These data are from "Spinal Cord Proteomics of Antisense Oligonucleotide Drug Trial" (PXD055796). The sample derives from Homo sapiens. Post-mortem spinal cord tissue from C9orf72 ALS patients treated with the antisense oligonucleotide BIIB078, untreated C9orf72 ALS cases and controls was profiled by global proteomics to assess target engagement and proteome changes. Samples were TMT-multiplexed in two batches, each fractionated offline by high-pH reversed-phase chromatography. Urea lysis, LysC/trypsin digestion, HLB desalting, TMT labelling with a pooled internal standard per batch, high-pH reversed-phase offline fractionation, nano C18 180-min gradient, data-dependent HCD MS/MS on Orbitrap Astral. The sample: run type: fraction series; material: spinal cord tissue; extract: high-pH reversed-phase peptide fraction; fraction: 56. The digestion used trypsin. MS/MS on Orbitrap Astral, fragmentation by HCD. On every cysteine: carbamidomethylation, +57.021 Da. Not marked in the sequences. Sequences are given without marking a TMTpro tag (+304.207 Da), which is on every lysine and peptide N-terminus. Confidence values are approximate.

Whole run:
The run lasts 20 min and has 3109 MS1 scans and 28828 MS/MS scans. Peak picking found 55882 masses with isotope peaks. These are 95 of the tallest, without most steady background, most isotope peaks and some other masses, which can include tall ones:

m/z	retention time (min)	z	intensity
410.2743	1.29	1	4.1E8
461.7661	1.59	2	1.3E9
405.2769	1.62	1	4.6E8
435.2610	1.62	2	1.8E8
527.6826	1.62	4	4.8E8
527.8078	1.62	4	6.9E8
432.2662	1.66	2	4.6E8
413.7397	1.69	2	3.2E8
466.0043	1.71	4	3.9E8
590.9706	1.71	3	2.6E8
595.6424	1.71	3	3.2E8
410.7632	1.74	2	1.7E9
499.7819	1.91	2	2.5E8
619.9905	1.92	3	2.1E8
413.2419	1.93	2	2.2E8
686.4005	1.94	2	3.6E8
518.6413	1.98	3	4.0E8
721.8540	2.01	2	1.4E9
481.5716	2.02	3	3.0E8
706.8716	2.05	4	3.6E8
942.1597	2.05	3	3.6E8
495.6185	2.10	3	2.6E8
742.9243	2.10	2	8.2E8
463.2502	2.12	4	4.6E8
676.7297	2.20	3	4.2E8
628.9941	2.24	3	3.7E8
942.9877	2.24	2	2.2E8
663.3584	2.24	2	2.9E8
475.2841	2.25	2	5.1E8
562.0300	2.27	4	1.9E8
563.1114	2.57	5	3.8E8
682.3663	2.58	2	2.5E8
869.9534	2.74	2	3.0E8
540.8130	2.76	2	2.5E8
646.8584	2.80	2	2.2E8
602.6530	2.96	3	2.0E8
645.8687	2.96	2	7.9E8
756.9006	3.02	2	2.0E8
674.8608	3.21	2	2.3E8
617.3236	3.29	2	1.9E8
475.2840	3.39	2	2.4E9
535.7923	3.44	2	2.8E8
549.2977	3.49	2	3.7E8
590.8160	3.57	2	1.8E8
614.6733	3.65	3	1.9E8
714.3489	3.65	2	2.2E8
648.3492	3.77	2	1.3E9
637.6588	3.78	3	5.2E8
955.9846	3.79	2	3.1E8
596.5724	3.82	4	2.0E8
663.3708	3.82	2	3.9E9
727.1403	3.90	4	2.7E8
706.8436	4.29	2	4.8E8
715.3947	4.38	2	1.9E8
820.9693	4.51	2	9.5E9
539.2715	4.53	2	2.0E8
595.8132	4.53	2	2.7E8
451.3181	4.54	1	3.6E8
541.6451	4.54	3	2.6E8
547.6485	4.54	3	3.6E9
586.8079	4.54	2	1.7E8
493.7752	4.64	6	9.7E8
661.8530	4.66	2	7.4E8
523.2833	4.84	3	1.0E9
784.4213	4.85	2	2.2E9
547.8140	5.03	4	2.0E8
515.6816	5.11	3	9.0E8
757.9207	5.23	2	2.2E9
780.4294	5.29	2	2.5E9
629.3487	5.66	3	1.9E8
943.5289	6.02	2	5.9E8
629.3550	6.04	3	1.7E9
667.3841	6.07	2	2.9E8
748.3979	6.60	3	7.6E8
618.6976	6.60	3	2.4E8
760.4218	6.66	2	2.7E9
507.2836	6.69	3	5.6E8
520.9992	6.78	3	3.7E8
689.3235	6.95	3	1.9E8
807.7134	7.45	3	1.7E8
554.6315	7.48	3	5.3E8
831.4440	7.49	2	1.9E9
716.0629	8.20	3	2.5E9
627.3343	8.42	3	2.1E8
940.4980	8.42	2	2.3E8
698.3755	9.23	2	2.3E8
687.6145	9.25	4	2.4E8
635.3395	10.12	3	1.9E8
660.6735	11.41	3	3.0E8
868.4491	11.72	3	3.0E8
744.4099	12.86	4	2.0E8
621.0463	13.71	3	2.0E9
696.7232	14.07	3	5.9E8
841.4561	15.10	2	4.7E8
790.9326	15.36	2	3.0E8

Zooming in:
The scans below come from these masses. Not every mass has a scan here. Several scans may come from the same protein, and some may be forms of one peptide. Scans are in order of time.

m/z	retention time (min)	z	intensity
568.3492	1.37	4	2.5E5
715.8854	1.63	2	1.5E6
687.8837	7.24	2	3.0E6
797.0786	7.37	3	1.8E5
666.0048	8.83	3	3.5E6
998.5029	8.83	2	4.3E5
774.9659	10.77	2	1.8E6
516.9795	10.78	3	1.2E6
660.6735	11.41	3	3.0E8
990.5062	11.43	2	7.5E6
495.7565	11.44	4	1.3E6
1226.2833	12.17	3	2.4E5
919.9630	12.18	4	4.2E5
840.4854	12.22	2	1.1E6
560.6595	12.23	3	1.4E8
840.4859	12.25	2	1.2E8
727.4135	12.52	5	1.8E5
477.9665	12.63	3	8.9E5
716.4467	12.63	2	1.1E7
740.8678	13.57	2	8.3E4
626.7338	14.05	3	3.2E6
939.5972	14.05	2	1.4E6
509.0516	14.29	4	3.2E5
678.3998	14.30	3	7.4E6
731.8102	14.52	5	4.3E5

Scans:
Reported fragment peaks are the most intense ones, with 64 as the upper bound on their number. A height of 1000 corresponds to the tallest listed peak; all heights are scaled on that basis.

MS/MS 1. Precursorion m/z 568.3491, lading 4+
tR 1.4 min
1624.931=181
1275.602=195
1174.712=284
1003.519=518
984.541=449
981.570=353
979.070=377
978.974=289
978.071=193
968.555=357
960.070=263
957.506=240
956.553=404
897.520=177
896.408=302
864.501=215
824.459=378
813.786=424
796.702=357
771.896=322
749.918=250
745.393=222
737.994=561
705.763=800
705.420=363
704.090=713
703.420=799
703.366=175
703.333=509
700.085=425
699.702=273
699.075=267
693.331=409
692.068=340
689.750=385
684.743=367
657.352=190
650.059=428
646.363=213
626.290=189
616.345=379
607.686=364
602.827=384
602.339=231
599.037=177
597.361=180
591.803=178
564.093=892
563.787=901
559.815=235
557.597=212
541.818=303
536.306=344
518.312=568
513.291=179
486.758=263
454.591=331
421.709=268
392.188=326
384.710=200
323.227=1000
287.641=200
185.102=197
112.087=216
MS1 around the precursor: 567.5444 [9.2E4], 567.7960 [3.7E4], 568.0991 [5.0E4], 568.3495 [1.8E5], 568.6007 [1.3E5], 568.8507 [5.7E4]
Identified fragments: -
Possible identities: unassigned

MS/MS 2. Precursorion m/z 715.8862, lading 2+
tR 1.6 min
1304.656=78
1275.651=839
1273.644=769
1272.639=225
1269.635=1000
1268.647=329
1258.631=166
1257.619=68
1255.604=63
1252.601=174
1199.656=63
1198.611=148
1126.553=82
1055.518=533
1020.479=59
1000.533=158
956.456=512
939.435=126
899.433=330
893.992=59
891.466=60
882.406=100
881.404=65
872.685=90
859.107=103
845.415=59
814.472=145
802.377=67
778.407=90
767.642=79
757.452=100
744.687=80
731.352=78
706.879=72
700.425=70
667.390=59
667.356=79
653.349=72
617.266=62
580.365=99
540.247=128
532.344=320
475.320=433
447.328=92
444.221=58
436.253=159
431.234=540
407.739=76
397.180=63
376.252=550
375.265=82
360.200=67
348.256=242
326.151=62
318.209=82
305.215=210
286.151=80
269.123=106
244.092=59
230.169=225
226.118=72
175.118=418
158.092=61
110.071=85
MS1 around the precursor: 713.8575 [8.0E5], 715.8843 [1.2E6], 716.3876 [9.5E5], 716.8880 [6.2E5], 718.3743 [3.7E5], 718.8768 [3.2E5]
Identified fragments: 175.118 is y1, 360.200 is y3, 431.234 is y4, 731.352 is y8, 802.377 is y9, 899.433 is y10, 956.456 is y11, 1055.518 is y12, 376.252 is b1, 475.320 is b2, 532.344 is b3, 700.425 is b5, 757.452 is b6, 814.472 is b7, 1000.533 is b9, 158.092 is y1-NH3, 286.151 is y2-NH3, 882.406 is y10-NH3, 939.435 is y11-NH3, 348.256 is a1, 447.328 is a2, 706.879 is parent-H2O++, 226.118 is int(GPA), 244.092 is int(GGE), 305.215 is intact tag
Possible identities: {"AVGPAGGGEAGQR": "99%"}
Source protein: Amyloid-beta A4 precursor protein-binding family A member 1 (APBA1, Q02410)

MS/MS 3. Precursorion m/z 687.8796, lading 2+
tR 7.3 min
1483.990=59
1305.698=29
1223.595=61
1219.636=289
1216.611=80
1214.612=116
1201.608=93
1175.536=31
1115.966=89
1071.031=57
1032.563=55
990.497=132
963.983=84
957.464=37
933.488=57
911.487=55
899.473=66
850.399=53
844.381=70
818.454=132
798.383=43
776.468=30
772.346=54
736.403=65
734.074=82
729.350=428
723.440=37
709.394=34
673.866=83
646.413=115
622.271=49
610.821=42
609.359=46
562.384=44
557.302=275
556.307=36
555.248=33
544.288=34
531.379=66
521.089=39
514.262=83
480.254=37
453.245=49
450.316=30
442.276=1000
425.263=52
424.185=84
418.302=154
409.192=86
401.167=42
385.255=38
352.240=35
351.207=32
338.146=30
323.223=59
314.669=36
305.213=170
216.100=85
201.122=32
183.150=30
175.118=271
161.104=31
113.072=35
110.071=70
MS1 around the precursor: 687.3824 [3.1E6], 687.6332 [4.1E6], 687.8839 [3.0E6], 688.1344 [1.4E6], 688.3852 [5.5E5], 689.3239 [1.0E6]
Identified fragments: 175.118 is y1, 385.255 is y3, 442.276 is y4, 557.302 is y5, 729.350 is y7, 844.381 is y8, 957.464 is y9, 418.302 is b1, 531.379 is b2, 646.413 is b3, 818.454 is b5, 933.488 is b6, 990.497 is b7, 401.167 is int(LDGD), 305.213 is intact tag
Possible identities: {"LLDGDDGPLR": "99%"}
Source protein: Copine-6 (CPNE6, O95741)

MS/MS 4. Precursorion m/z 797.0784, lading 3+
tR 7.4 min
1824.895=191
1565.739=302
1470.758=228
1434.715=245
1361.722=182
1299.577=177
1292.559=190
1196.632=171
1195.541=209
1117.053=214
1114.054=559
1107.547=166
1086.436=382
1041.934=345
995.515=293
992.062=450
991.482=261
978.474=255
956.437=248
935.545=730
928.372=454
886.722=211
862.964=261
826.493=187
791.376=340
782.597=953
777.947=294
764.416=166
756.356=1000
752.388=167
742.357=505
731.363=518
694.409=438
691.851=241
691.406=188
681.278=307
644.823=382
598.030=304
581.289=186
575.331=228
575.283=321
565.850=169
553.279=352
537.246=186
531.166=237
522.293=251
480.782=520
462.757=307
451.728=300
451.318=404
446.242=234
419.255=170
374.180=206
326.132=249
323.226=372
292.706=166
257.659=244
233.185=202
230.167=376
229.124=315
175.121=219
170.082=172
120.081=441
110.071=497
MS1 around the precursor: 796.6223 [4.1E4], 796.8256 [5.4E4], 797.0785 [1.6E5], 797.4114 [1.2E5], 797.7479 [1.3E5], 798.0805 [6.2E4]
Identified fragments: 451.318 is y1, 694.409 is y3, 935.545 is y6, 1470.758 is y10, 978.474 is y14++, 553.279 is b6++, 756.356 is b10++, 1824.895 is b13, 451.728 is b5-NH3++, 1565.739 is b11-NH3, 691.406 is a3, 120.081 is imm. F
Possible identities: {"EREEAWSFDGALENK": "99%"}
Source protein: Phosphatase and actin regulator 3 (PHACTR3, Q96KR7)

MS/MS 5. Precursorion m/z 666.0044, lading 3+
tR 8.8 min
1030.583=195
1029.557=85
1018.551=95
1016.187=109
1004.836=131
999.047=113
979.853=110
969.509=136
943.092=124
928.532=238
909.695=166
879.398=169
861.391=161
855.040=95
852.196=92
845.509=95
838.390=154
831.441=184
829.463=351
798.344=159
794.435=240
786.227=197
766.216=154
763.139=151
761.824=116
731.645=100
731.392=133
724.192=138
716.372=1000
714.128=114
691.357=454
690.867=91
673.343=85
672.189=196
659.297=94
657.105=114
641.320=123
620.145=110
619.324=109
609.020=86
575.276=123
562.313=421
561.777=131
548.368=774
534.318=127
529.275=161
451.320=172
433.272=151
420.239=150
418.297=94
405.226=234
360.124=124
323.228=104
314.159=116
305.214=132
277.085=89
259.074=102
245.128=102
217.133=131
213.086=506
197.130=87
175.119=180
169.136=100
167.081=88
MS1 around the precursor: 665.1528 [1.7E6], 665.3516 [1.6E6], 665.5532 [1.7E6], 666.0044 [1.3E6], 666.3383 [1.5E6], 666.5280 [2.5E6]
Identified fragments: 175.119 is y1, 405.226 is y3, 619.324 is y5, 716.372 is y6, 829.463 is y7, 928.532 is y8, 1029.557 is y9, 433.272 is b2, 562.313 is b3, 691.357 is b4, 838.390 is b5, 673.343 is b4-H2O, 534.318 is a3, 305.214 is intact tag
Possible identities: {"GAEEM(+15.99)ETVIPVDVMR": "99%"}
Source protein: Parkinson disease protein 7 (PARK7, Q99497)

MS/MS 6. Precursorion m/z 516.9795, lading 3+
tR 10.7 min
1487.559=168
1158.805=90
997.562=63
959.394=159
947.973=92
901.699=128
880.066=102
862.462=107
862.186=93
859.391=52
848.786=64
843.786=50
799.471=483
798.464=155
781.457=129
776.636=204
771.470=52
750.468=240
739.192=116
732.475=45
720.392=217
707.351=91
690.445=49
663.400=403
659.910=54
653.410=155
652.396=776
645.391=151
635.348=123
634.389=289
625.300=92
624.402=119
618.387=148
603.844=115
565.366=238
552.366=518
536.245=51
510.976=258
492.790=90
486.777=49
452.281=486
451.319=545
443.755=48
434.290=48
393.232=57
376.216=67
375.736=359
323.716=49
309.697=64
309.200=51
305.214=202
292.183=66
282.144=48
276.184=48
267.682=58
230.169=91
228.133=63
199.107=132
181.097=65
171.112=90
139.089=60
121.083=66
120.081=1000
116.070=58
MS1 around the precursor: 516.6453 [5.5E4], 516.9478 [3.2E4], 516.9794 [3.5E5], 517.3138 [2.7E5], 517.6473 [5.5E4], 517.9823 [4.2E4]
Identified fragments: 451.319 is y1, 552.366 is y2, 653.410 is y3, 750.468 is y4, 375.736 is y4++, 492.790 is y6++, 452.281 is b1, 565.366 is b2, 652.396 is b3, 799.471 is b4, 997.562 is b6, 434.290 is y1-NH3, 267.682 is y2-H2O++, 634.389 is b3-H2O, 781.457 is b4-H2O, 624.402 is a3, 771.470 is a4, 510.976 is parent-H2O+++, 171.112 is int(PT-CO), 181.097 is int(PT-H2O), 199.107 is int(PT), 120.081 is imm. F, 305.214 is intact tag, 121.083 is imm. F isotope
Possible identities: {"FLSFPTTK": "99%"}
Source protein: Hemoglobin subunit alpha (HBA1, P69905) (or a close relative)

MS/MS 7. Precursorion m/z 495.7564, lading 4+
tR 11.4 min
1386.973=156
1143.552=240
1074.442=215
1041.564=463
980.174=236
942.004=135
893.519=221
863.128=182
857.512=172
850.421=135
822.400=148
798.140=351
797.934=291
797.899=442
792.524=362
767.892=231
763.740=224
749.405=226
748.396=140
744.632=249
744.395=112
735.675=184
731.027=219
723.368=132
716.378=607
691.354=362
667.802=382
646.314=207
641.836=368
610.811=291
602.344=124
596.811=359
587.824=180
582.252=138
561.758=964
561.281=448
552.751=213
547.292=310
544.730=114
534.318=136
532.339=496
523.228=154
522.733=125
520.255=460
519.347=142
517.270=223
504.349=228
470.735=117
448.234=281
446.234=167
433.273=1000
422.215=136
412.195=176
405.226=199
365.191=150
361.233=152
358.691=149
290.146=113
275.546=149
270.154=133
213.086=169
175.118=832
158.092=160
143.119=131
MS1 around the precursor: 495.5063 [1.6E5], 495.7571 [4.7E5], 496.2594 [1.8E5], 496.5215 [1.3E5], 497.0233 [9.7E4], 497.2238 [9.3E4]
Relative to scan 5, this peptide measures about 15.99 Da lighter. Recurring here: scan 5's b2, b4, y1, y3 and y6. Shifted by that mass: that scan's b5 to 822.400.
Identified fragments: 175.118 is y1, 405.226 is y3, 520.255 is y4, 716.378 is y6, 358.691 is y6++, 433.273 is b2, 691.354 is b4, 822.400 is b5, 158.092 is y1-NH3, 534.318 is a3
Possible identities: {"GAEEMETVIPVDVMR": "99%"}
Source protein: Parkinson disease protein 7 (PARK7, Q99497)

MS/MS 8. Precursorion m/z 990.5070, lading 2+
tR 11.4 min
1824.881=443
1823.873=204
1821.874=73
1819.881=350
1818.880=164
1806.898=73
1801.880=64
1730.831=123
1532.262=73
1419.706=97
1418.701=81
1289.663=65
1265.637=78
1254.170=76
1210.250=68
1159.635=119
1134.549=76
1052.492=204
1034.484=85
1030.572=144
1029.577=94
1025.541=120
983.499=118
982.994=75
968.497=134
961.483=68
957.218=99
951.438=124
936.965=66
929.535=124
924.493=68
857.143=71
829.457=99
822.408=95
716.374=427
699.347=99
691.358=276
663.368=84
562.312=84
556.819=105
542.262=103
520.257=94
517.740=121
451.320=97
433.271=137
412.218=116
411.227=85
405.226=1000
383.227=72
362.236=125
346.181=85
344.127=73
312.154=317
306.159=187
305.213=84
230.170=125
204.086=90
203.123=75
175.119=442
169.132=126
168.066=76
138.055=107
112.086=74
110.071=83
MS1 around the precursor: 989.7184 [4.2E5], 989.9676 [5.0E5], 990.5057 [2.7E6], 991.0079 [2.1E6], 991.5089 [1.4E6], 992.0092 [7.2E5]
The same neutral mass as scan 7, at another charge and at about the same time. Shared peaks include scan 7's b2, b4, b5, y1, y3, y4 and y6.
Identified fragments: 175.119 is y1, 306.159 is y2, 405.226 is y3, 520.257 is y4, 716.374 is y6, 829.457 is y7, 1029.577 is y9, 1289.663 is y11, 1418.701 is y12, 362.236 is b1, 433.271 is b2, 562.312 is b3, 691.358 is b4, 822.408 is b5, 951.438 is b6, 1052.492 is b7, 699.347 is y6-NH3, 1034.484 is b7-H2O, 312.154 is int(PVD), 542.262 is int(PVDVM), 112.086 is imm. R-NH3, 305.213 is intact tag, 1419.706 is y12 isotope
Possible identities: {"GAEEMETVIPVDVMR": "99%"}
Source protein: Parkinson disease protein 7 (PARK7, Q99497)

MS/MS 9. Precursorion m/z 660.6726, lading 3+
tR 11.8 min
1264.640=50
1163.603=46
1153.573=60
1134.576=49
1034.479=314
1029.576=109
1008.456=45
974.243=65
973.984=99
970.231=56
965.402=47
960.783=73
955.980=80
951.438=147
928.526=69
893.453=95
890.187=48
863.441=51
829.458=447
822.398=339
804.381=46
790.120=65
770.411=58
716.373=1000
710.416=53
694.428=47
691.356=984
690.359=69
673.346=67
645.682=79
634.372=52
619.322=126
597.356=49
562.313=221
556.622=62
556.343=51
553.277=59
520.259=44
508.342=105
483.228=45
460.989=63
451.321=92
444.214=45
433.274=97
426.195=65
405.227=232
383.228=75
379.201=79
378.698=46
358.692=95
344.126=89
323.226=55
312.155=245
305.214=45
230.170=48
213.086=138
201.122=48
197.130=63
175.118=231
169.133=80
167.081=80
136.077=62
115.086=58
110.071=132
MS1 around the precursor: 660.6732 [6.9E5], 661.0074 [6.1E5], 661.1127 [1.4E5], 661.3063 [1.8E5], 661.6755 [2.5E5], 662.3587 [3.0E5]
The same neutral mass as scan 7, in a different charge state and at about the same time. The peaks in common include that scan's b2, b4, b5, y1, y3, y4, y6 and y6++.
Identified fragments: 175.118 is y1, 405.227 is y3, 520.259 is y4, 619.322 is y5, 716.373 is y6, 358.692 is y6++, 829.458 is y7, 928.526 is y8, 1029.576 is y9, 433.274 is b2, 562.313 is b3, 691.356 is b4, 822.398 is b5, 951.438 is b6, 1264.640 is b9, 673.346 is b4-H2O, 804.381 is b5-H2O, 1034.479 is b7-H2O, 169.133 is int(PV-CO), 197.130 is int(PV), 201.122 is int(TV), 312.155 is int(PVD), 305.214 is intact tag
Possible identities: {"GAEEMETVIPVDVMR": "99%"}
Source protein: Parkinson disease protein 7 (PARK7, Q99497)

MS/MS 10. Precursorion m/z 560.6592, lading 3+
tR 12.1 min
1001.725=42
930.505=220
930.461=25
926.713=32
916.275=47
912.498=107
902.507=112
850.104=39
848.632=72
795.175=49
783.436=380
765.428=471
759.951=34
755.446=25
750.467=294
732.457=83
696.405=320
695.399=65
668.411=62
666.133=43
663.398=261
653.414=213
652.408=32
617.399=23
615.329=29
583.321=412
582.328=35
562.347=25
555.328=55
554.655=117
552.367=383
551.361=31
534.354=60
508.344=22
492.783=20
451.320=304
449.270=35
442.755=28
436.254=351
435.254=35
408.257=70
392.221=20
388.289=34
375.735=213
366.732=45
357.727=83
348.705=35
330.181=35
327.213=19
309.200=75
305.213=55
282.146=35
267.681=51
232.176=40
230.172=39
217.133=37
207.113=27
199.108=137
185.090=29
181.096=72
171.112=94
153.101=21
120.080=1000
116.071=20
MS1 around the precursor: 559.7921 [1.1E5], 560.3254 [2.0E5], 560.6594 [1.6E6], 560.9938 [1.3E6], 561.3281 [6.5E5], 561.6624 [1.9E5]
Relative to scan 6, this peptide measures about 131.04 Da heavier. The peaks in common include that scan's y1, y2, y3, y4, y4++ and y6++. Shifted by that mass: that scan's b1 to 583.321 (b2 here), b2 to 696.405 (b3 here), b3 to 783.436 (b4 here), b4 to 930.505 (b5 here).
Identified fragments: 451.320 is y1, 552.367 is y2, 653.414 is y3, 327.213 is y3++, 750.467 is y4, 375.735 is y4++, 449.270 is y5++, 492.783 is y6++, 436.254 is b1, 583.321 is b2, 696.405 is b3, 783.436 is b4, 930.505 is b5, 534.354 is y2-H2O, 267.681 is y2-H2O++, 732.457 is y4-H2O, 366.732 is y4-H2O++, 765.428 is b4-H2O, 912.498 is b5-H2O, 408.257 is a1, 555.328 is a2, 668.411 is a3, 755.446 is a4, 902.507 is a5, 554.655 is parent-H2O+++, 171.112 is int(PT-CO), 181.096 is int(PT-H2O), 199.108 is int(PT), 120.080 is imm. F, 305.213 is intact tag
Possible identities: {"MFLSFPTTK": "99%"}
Source protein: Hemoglobin subunit alpha (HBA1, P69905) (or a close relative)

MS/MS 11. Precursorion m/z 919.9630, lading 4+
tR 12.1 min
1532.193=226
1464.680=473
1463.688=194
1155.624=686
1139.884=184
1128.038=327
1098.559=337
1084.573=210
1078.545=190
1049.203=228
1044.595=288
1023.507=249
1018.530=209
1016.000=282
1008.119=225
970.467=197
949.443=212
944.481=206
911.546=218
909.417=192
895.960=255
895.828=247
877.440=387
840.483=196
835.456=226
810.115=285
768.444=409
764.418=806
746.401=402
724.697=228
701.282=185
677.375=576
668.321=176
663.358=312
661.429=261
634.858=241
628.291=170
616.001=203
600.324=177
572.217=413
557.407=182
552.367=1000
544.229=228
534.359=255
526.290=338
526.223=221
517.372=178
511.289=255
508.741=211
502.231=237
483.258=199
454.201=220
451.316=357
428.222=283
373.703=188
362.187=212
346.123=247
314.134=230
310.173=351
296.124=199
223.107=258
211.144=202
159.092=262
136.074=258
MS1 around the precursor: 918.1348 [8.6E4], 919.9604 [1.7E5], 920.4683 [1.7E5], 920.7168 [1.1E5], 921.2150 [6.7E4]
Identified fragments: 451.316 is y1, 552.367 is y2, 768.444 is y4, 1018.530 is y6, 663.358 is b3, 764.418 is b4, 1463.688 is b10, 534.359 is y2-H2O, 746.401 is b4-H2O, 296.124 is int(PSE-H2O), 314.134 is int(PSE), 346.123 is int(SEE), 502.231 is int(CLID), 511.289 is int(PISVN), 572.217 is int(PSEEE), 136.074 is imm. Y
Possible identities: {"EQTTPSEEEQPISVNACLIDISYSETK": "90%"}
Source protein: Rho GTPase-activating protein 21 (ARHGAP21, Q5T5U3)

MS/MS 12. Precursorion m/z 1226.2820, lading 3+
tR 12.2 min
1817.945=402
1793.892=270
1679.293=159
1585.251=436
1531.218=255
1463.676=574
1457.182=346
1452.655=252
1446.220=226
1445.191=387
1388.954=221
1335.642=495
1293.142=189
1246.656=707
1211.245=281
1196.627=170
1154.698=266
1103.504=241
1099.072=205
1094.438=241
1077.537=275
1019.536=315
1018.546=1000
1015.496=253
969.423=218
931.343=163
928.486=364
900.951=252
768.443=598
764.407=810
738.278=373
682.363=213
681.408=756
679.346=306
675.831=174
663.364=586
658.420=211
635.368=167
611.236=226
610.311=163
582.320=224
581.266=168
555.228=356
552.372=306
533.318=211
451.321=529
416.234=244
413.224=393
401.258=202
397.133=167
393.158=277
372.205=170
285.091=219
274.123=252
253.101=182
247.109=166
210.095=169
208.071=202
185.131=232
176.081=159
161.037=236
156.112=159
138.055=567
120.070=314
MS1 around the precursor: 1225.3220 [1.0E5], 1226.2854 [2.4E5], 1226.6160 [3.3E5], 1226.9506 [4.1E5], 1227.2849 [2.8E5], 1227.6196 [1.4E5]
The same neutral mass as scan 11, in a different charge state and at about the same time. Recurring here: scan 11's b3, b4, b10, y1, y2, y4 and y6.
Identified fragments: 451.321 is y1, 552.372 is y2, 681.408 is y3, 768.443 is y4, 1018.546 is y6, 1246.656 is y8, 1817.945 is y13, 663.364 is b3, 764.407 is b4, 1077.537 is b7, 1335.642 is b9, 1463.676 is b10, 900.951 is y13-NH3++, 1099.072 is y17-NH3++, 635.368 is a3
Possible identities: {"EQTTPSEEEQPISVNACLIDISYSETK": "90%"}
Source protein: Rho GTPase-activating protein 21 (ARHGAP21, Q5T5U3)

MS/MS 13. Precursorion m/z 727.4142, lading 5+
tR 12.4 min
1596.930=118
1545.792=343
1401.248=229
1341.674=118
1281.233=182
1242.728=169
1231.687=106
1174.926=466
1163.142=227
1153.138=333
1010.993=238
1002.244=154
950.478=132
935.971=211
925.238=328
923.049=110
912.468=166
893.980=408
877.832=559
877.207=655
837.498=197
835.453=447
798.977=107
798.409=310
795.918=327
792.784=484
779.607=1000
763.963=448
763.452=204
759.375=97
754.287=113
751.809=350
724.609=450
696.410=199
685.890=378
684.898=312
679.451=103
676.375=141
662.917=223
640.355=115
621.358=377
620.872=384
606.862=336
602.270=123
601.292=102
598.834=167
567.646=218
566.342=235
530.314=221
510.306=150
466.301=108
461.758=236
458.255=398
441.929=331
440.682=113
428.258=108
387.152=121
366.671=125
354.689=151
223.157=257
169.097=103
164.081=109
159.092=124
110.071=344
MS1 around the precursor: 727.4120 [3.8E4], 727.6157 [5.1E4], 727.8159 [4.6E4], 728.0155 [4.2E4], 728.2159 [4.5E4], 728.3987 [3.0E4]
Identified fragments: 566.342 is y2, 837.498 is y5, 621.358 is y9++, 893.980 is y14++, 458.255 is b5++, 620.872 is b8++, 763.452 is b11++, 1596.930 is b12, 798.977 is b12++, 110.071 is imm. H
Possible identities: {"LLSHCLLVTLAAHLPAEFTPAVHASLDK": "90%"}
Source protein: Hemoglobin subunit alpha (HBA1, P69905) (or a close relative)

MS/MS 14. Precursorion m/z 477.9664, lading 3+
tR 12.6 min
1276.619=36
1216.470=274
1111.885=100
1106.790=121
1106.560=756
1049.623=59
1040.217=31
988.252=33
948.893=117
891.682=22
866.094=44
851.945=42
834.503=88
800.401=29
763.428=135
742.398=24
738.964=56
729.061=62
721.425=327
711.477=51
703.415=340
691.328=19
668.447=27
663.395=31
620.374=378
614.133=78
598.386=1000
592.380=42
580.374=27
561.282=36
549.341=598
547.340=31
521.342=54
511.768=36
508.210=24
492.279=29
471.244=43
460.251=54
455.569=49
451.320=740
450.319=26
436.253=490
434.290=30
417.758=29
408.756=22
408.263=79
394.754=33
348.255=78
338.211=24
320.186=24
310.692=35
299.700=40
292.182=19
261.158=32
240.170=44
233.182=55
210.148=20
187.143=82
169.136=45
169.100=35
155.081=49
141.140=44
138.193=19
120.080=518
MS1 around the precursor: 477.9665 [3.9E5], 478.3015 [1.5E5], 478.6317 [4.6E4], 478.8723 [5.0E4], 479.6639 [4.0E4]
Identified fragments: 451.320 is y1, 598.386 is y2, 299.700 is y2++, 711.477 is y3, 436.253 is b1, 549.341 is b2, 620.374 is b3, 721.425 is b4, 834.503 is b5, 434.290 is y1-NH3, 580.374 is y2-H2O, 703.415 is b4-H2O, 408.263 is a1, 521.342 is a2, 592.380 is a3, 261.158 is int(LF), 120.080 is imm. F
Possible identities: {"MLATLFK": "99%"}
Source protein: COP9 signalosome complex subunit 4 (COPS4, Q9BT78)

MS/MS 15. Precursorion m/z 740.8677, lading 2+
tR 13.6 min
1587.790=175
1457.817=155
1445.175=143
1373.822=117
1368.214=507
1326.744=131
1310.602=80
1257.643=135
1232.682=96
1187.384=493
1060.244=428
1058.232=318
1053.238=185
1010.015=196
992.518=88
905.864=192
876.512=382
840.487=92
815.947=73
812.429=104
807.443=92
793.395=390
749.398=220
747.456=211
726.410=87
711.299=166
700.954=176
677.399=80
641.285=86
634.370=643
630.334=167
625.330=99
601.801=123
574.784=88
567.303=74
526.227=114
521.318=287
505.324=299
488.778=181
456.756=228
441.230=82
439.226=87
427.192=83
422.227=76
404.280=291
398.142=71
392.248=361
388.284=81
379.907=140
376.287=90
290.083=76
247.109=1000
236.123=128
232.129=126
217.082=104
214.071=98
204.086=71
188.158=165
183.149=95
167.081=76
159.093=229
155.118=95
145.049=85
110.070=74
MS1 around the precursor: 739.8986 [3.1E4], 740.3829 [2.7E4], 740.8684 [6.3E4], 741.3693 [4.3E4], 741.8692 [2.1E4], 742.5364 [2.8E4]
Identified fragments: 247.109 is y2, 392.248 is b1, 505.324 is b2, 634.370 is b3, 747.456 is b4, 876.512 is b5, 159.093 is imm. W
Possible identities: {"SIELEWDGPM": "99%"}
Source protein: Tenascin-R (TNR, Q92752)

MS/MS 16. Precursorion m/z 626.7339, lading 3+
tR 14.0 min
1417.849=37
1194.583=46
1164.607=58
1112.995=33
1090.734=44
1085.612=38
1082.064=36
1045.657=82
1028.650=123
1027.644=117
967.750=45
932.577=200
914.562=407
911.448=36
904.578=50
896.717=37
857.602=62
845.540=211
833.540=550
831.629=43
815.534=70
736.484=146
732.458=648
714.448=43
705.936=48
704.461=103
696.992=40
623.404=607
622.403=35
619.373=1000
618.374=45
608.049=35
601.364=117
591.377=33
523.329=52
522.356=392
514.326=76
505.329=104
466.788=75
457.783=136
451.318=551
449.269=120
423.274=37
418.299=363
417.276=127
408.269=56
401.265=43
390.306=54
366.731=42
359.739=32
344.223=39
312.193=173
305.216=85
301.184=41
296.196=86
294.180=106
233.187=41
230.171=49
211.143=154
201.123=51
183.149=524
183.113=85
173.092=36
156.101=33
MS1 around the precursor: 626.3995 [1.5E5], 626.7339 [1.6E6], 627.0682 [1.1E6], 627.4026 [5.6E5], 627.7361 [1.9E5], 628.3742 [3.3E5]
Identified fragments: 451.318 is y1, 522.356 is y2, 623.404 is y3, 736.484 is y4, 833.540 is y5, 417.276 is y5++, 418.299 is b1, 505.329 is b2, 619.373 is b3, 732.458 is b4, 845.540 is b5, 932.577 is b6, 1045.657 is b7, 359.739 is y4-H2O++, 815.534 is y5-H2O, 408.269 is y5-H2O++, 601.364 is b3-H2O, 714.448 is b4-H2O, 914.562 is b6-H2O, 1027.644 is b7-H2O, 390.306 is a1, 591.377 is a3, 704.461 is a4, 904.578 is a6, 173.092 is int(TA), 183.113 is int(LS-H2O), 183.149 is int(LP-CO), 201.123 is int(LS), 211.143 is int(LP), 294.180 is int(PIT-H2O), 312.193 is int(PIT), 305.216 is intact tag, 1028.650 is b7-H2O isotope
Possible identities: {"ISNILSLPITAK": "99%"}
Source protein: Tenascin-R (TNR, Q92752)

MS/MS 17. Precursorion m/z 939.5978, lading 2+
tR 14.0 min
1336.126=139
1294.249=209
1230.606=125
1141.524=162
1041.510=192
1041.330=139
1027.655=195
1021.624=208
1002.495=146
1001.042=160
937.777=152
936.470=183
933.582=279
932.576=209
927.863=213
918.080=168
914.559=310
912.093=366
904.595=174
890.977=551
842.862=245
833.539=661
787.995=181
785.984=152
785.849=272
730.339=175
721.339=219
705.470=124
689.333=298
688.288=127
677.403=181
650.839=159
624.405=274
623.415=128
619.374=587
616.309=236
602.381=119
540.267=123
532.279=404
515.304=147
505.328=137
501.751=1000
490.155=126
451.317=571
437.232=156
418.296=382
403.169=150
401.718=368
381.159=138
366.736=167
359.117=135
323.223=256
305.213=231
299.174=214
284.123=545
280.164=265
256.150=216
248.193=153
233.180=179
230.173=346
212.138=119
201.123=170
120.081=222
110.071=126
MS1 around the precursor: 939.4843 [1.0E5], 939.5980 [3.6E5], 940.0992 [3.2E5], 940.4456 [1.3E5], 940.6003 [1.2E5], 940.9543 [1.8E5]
Same neutral mass as scan 16, in a different charge state and at about the same time. The peaks in common include that scan's b1, b2, b3, b6, y1 and y5.
Identified fragments: 451.317 is y1, 833.539 is y5, 418.296 is b1, 505.328 is b2, 619.374 is b3, 932.576 is b6, 914.559 is b6-H2O, 1027.655 is b7-H2O, 305.213 is intact tag
Possible identities: {"ISNILSLPITAK": "99%"}
Source protein: Tenascin-R (TNR, Q92752)

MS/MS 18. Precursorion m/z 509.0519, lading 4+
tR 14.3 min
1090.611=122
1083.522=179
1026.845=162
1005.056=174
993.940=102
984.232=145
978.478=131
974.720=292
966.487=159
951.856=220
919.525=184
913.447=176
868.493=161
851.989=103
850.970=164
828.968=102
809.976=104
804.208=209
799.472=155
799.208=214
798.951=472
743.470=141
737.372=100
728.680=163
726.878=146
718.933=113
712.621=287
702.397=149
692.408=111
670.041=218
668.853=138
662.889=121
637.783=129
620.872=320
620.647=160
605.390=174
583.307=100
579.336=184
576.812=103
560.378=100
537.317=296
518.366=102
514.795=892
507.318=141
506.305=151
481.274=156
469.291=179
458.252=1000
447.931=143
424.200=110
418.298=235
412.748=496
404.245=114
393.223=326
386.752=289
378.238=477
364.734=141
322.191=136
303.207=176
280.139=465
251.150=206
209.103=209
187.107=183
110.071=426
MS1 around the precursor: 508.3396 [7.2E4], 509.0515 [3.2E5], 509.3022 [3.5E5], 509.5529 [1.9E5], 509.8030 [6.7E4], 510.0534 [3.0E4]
Identified fragments: 187.107 is y2, 692.408 is y7, 418.298 is b1, 378.238 is b4++, 458.252 is b5++, 514.795 is b6++, 620.872 is b8++, 718.933 is b10-H2O++, 280.139 is int(AAH), 393.223 is int(LAAH), 110.071 is imm. H
Possible identities: {"LLSHCLLVTLAAHLPA": "99%"}
Source protein: Hemoglobin subunit alpha (HBA1, P69905) (or a close relative)

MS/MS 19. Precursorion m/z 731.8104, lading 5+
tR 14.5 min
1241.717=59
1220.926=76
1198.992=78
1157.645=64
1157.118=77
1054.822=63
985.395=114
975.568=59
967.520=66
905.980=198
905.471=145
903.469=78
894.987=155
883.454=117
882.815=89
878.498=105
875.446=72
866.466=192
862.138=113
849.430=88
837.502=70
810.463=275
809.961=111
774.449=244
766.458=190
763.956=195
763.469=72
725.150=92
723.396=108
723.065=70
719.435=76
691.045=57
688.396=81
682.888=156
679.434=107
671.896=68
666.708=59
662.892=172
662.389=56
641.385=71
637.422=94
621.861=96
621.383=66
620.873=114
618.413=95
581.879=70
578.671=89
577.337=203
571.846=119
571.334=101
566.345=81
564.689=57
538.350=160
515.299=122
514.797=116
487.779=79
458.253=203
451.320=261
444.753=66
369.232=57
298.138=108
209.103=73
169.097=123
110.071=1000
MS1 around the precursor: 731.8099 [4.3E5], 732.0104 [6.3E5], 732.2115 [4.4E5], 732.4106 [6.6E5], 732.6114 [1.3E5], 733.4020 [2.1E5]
Compared with scan 13, this peptide measures about 21.98 Da heavier. Shared peaks include scan 13's b5++, b8++, b11++, y2 and y5.
Identified fragments: 451.320 is y1, 566.345 is y2, 679.434 is y3, 766.458 is y4, 837.502 is y5, 487.779 is y6++, 1241.717 is y9, 671.896 is y10++, 1157.645 is y19++, 967.520 is y24+++, 618.413 is b3, 458.253 is b5++, 514.797 is b6++, 571.334 is b7++, 620.873 is b8++, 763.469 is b11++, 578.671 is b13+++, 1157.118 is b18++, 662.892 is y10-H2O++, 369.232 is b4-H2O++, 662.389 is b9-H2O++, 169.097 is int(PA), 209.103 is int(AH), 110.071 is imm. H, 515.299 is b6++ isotope
Possible identities: {"LLSHCLLVTLAAHLPAEFTPAVHASLDK with a sodium ion in place of a proton (+21.982 Da); the site is not settled": "90%"}
Source protein: Hemoglobin subunit alpha (HBA1, P69905) (or a close relative)

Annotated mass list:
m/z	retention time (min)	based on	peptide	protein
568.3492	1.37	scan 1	unknown	-
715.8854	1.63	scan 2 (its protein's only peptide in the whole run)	AVGPAGGGEAGQR	APBA1 (rests on one peptide)
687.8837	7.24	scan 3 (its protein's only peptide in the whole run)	LLDGDDGPLR	CPNE6 (rests on one peptide)
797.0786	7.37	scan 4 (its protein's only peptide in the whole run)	EREEAWSFDGALENK	PHACTR3 (rests on one peptide)
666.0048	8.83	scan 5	GAEEM(+15.99)ETVIPVDVMR	PARK7
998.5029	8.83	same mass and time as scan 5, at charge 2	GAEEM(+15.99)ETVIPVDVMR	PARK7
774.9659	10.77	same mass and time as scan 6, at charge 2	FLSFPTTK	HBA1 (or a close relative)
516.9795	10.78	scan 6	FLSFPTTK	HBA1 (or a close relative)
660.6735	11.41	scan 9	GAEEMETVIPVDVMR	PARK7
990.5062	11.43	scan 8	GAEEMETVIPVDVMR	PARK7
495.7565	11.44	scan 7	GAEEMETVIPVDVMR	PARK7
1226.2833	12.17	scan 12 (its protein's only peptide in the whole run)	EQTTPSEEEQPISVNACLIDISYSETK	ARHGAP21 (rests on one peptide)
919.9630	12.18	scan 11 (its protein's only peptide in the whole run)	EQTTPSEEEQPISVNACLIDISYSETK	ARHGAP21 (rests on one peptide)
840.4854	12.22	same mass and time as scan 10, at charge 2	MFLSFPTTK	HBA1 (or a close relative)
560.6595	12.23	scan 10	MFLSFPTTK	HBA1 (or a close relative)
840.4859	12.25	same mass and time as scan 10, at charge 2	MFLSFPTTK	HBA1 (or a close relative)
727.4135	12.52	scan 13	LLSHCLLVTLAAHLPAEFTPAVHASLDK	HBA1 (or a close relative)
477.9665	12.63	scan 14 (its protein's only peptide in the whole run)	MLATLFK	COPS4 (rests on one peptide)
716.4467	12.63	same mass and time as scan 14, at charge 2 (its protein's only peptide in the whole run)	MLATLFK	COPS4 (rests on one peptide)
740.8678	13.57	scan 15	SIELEWDGPM	TNR
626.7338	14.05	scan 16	ISNILSLPITAK	TNR
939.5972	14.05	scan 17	ISNILSLPITAK	TNR
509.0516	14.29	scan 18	LLSHCLLVTLAAHLPA	HBA1 (or a close relative)
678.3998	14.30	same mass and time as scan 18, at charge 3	LLSHCLLVTLAAHLPA	HBA1 (or a close relative)
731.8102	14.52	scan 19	LLSHCLLVTLAAHLPAEFTPAVHASLDK plus a sodium ion in place of a proton (+21.982 Da), site not determined	HBA1 (or a close relative)

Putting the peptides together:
- Scans 6, 10, 13, 18 and 19: 4 peptides of Hemoglobin subunit alpha (HBA1, P69905). These scans cover residues 33-41 and 101-128 of its 142 residues.
- Scans 15, 16 and 17: 2 peptides of Tenascin-R (TNR, Q92752). These scans cover residues 341-350 and 399-410 of its 1358 residues.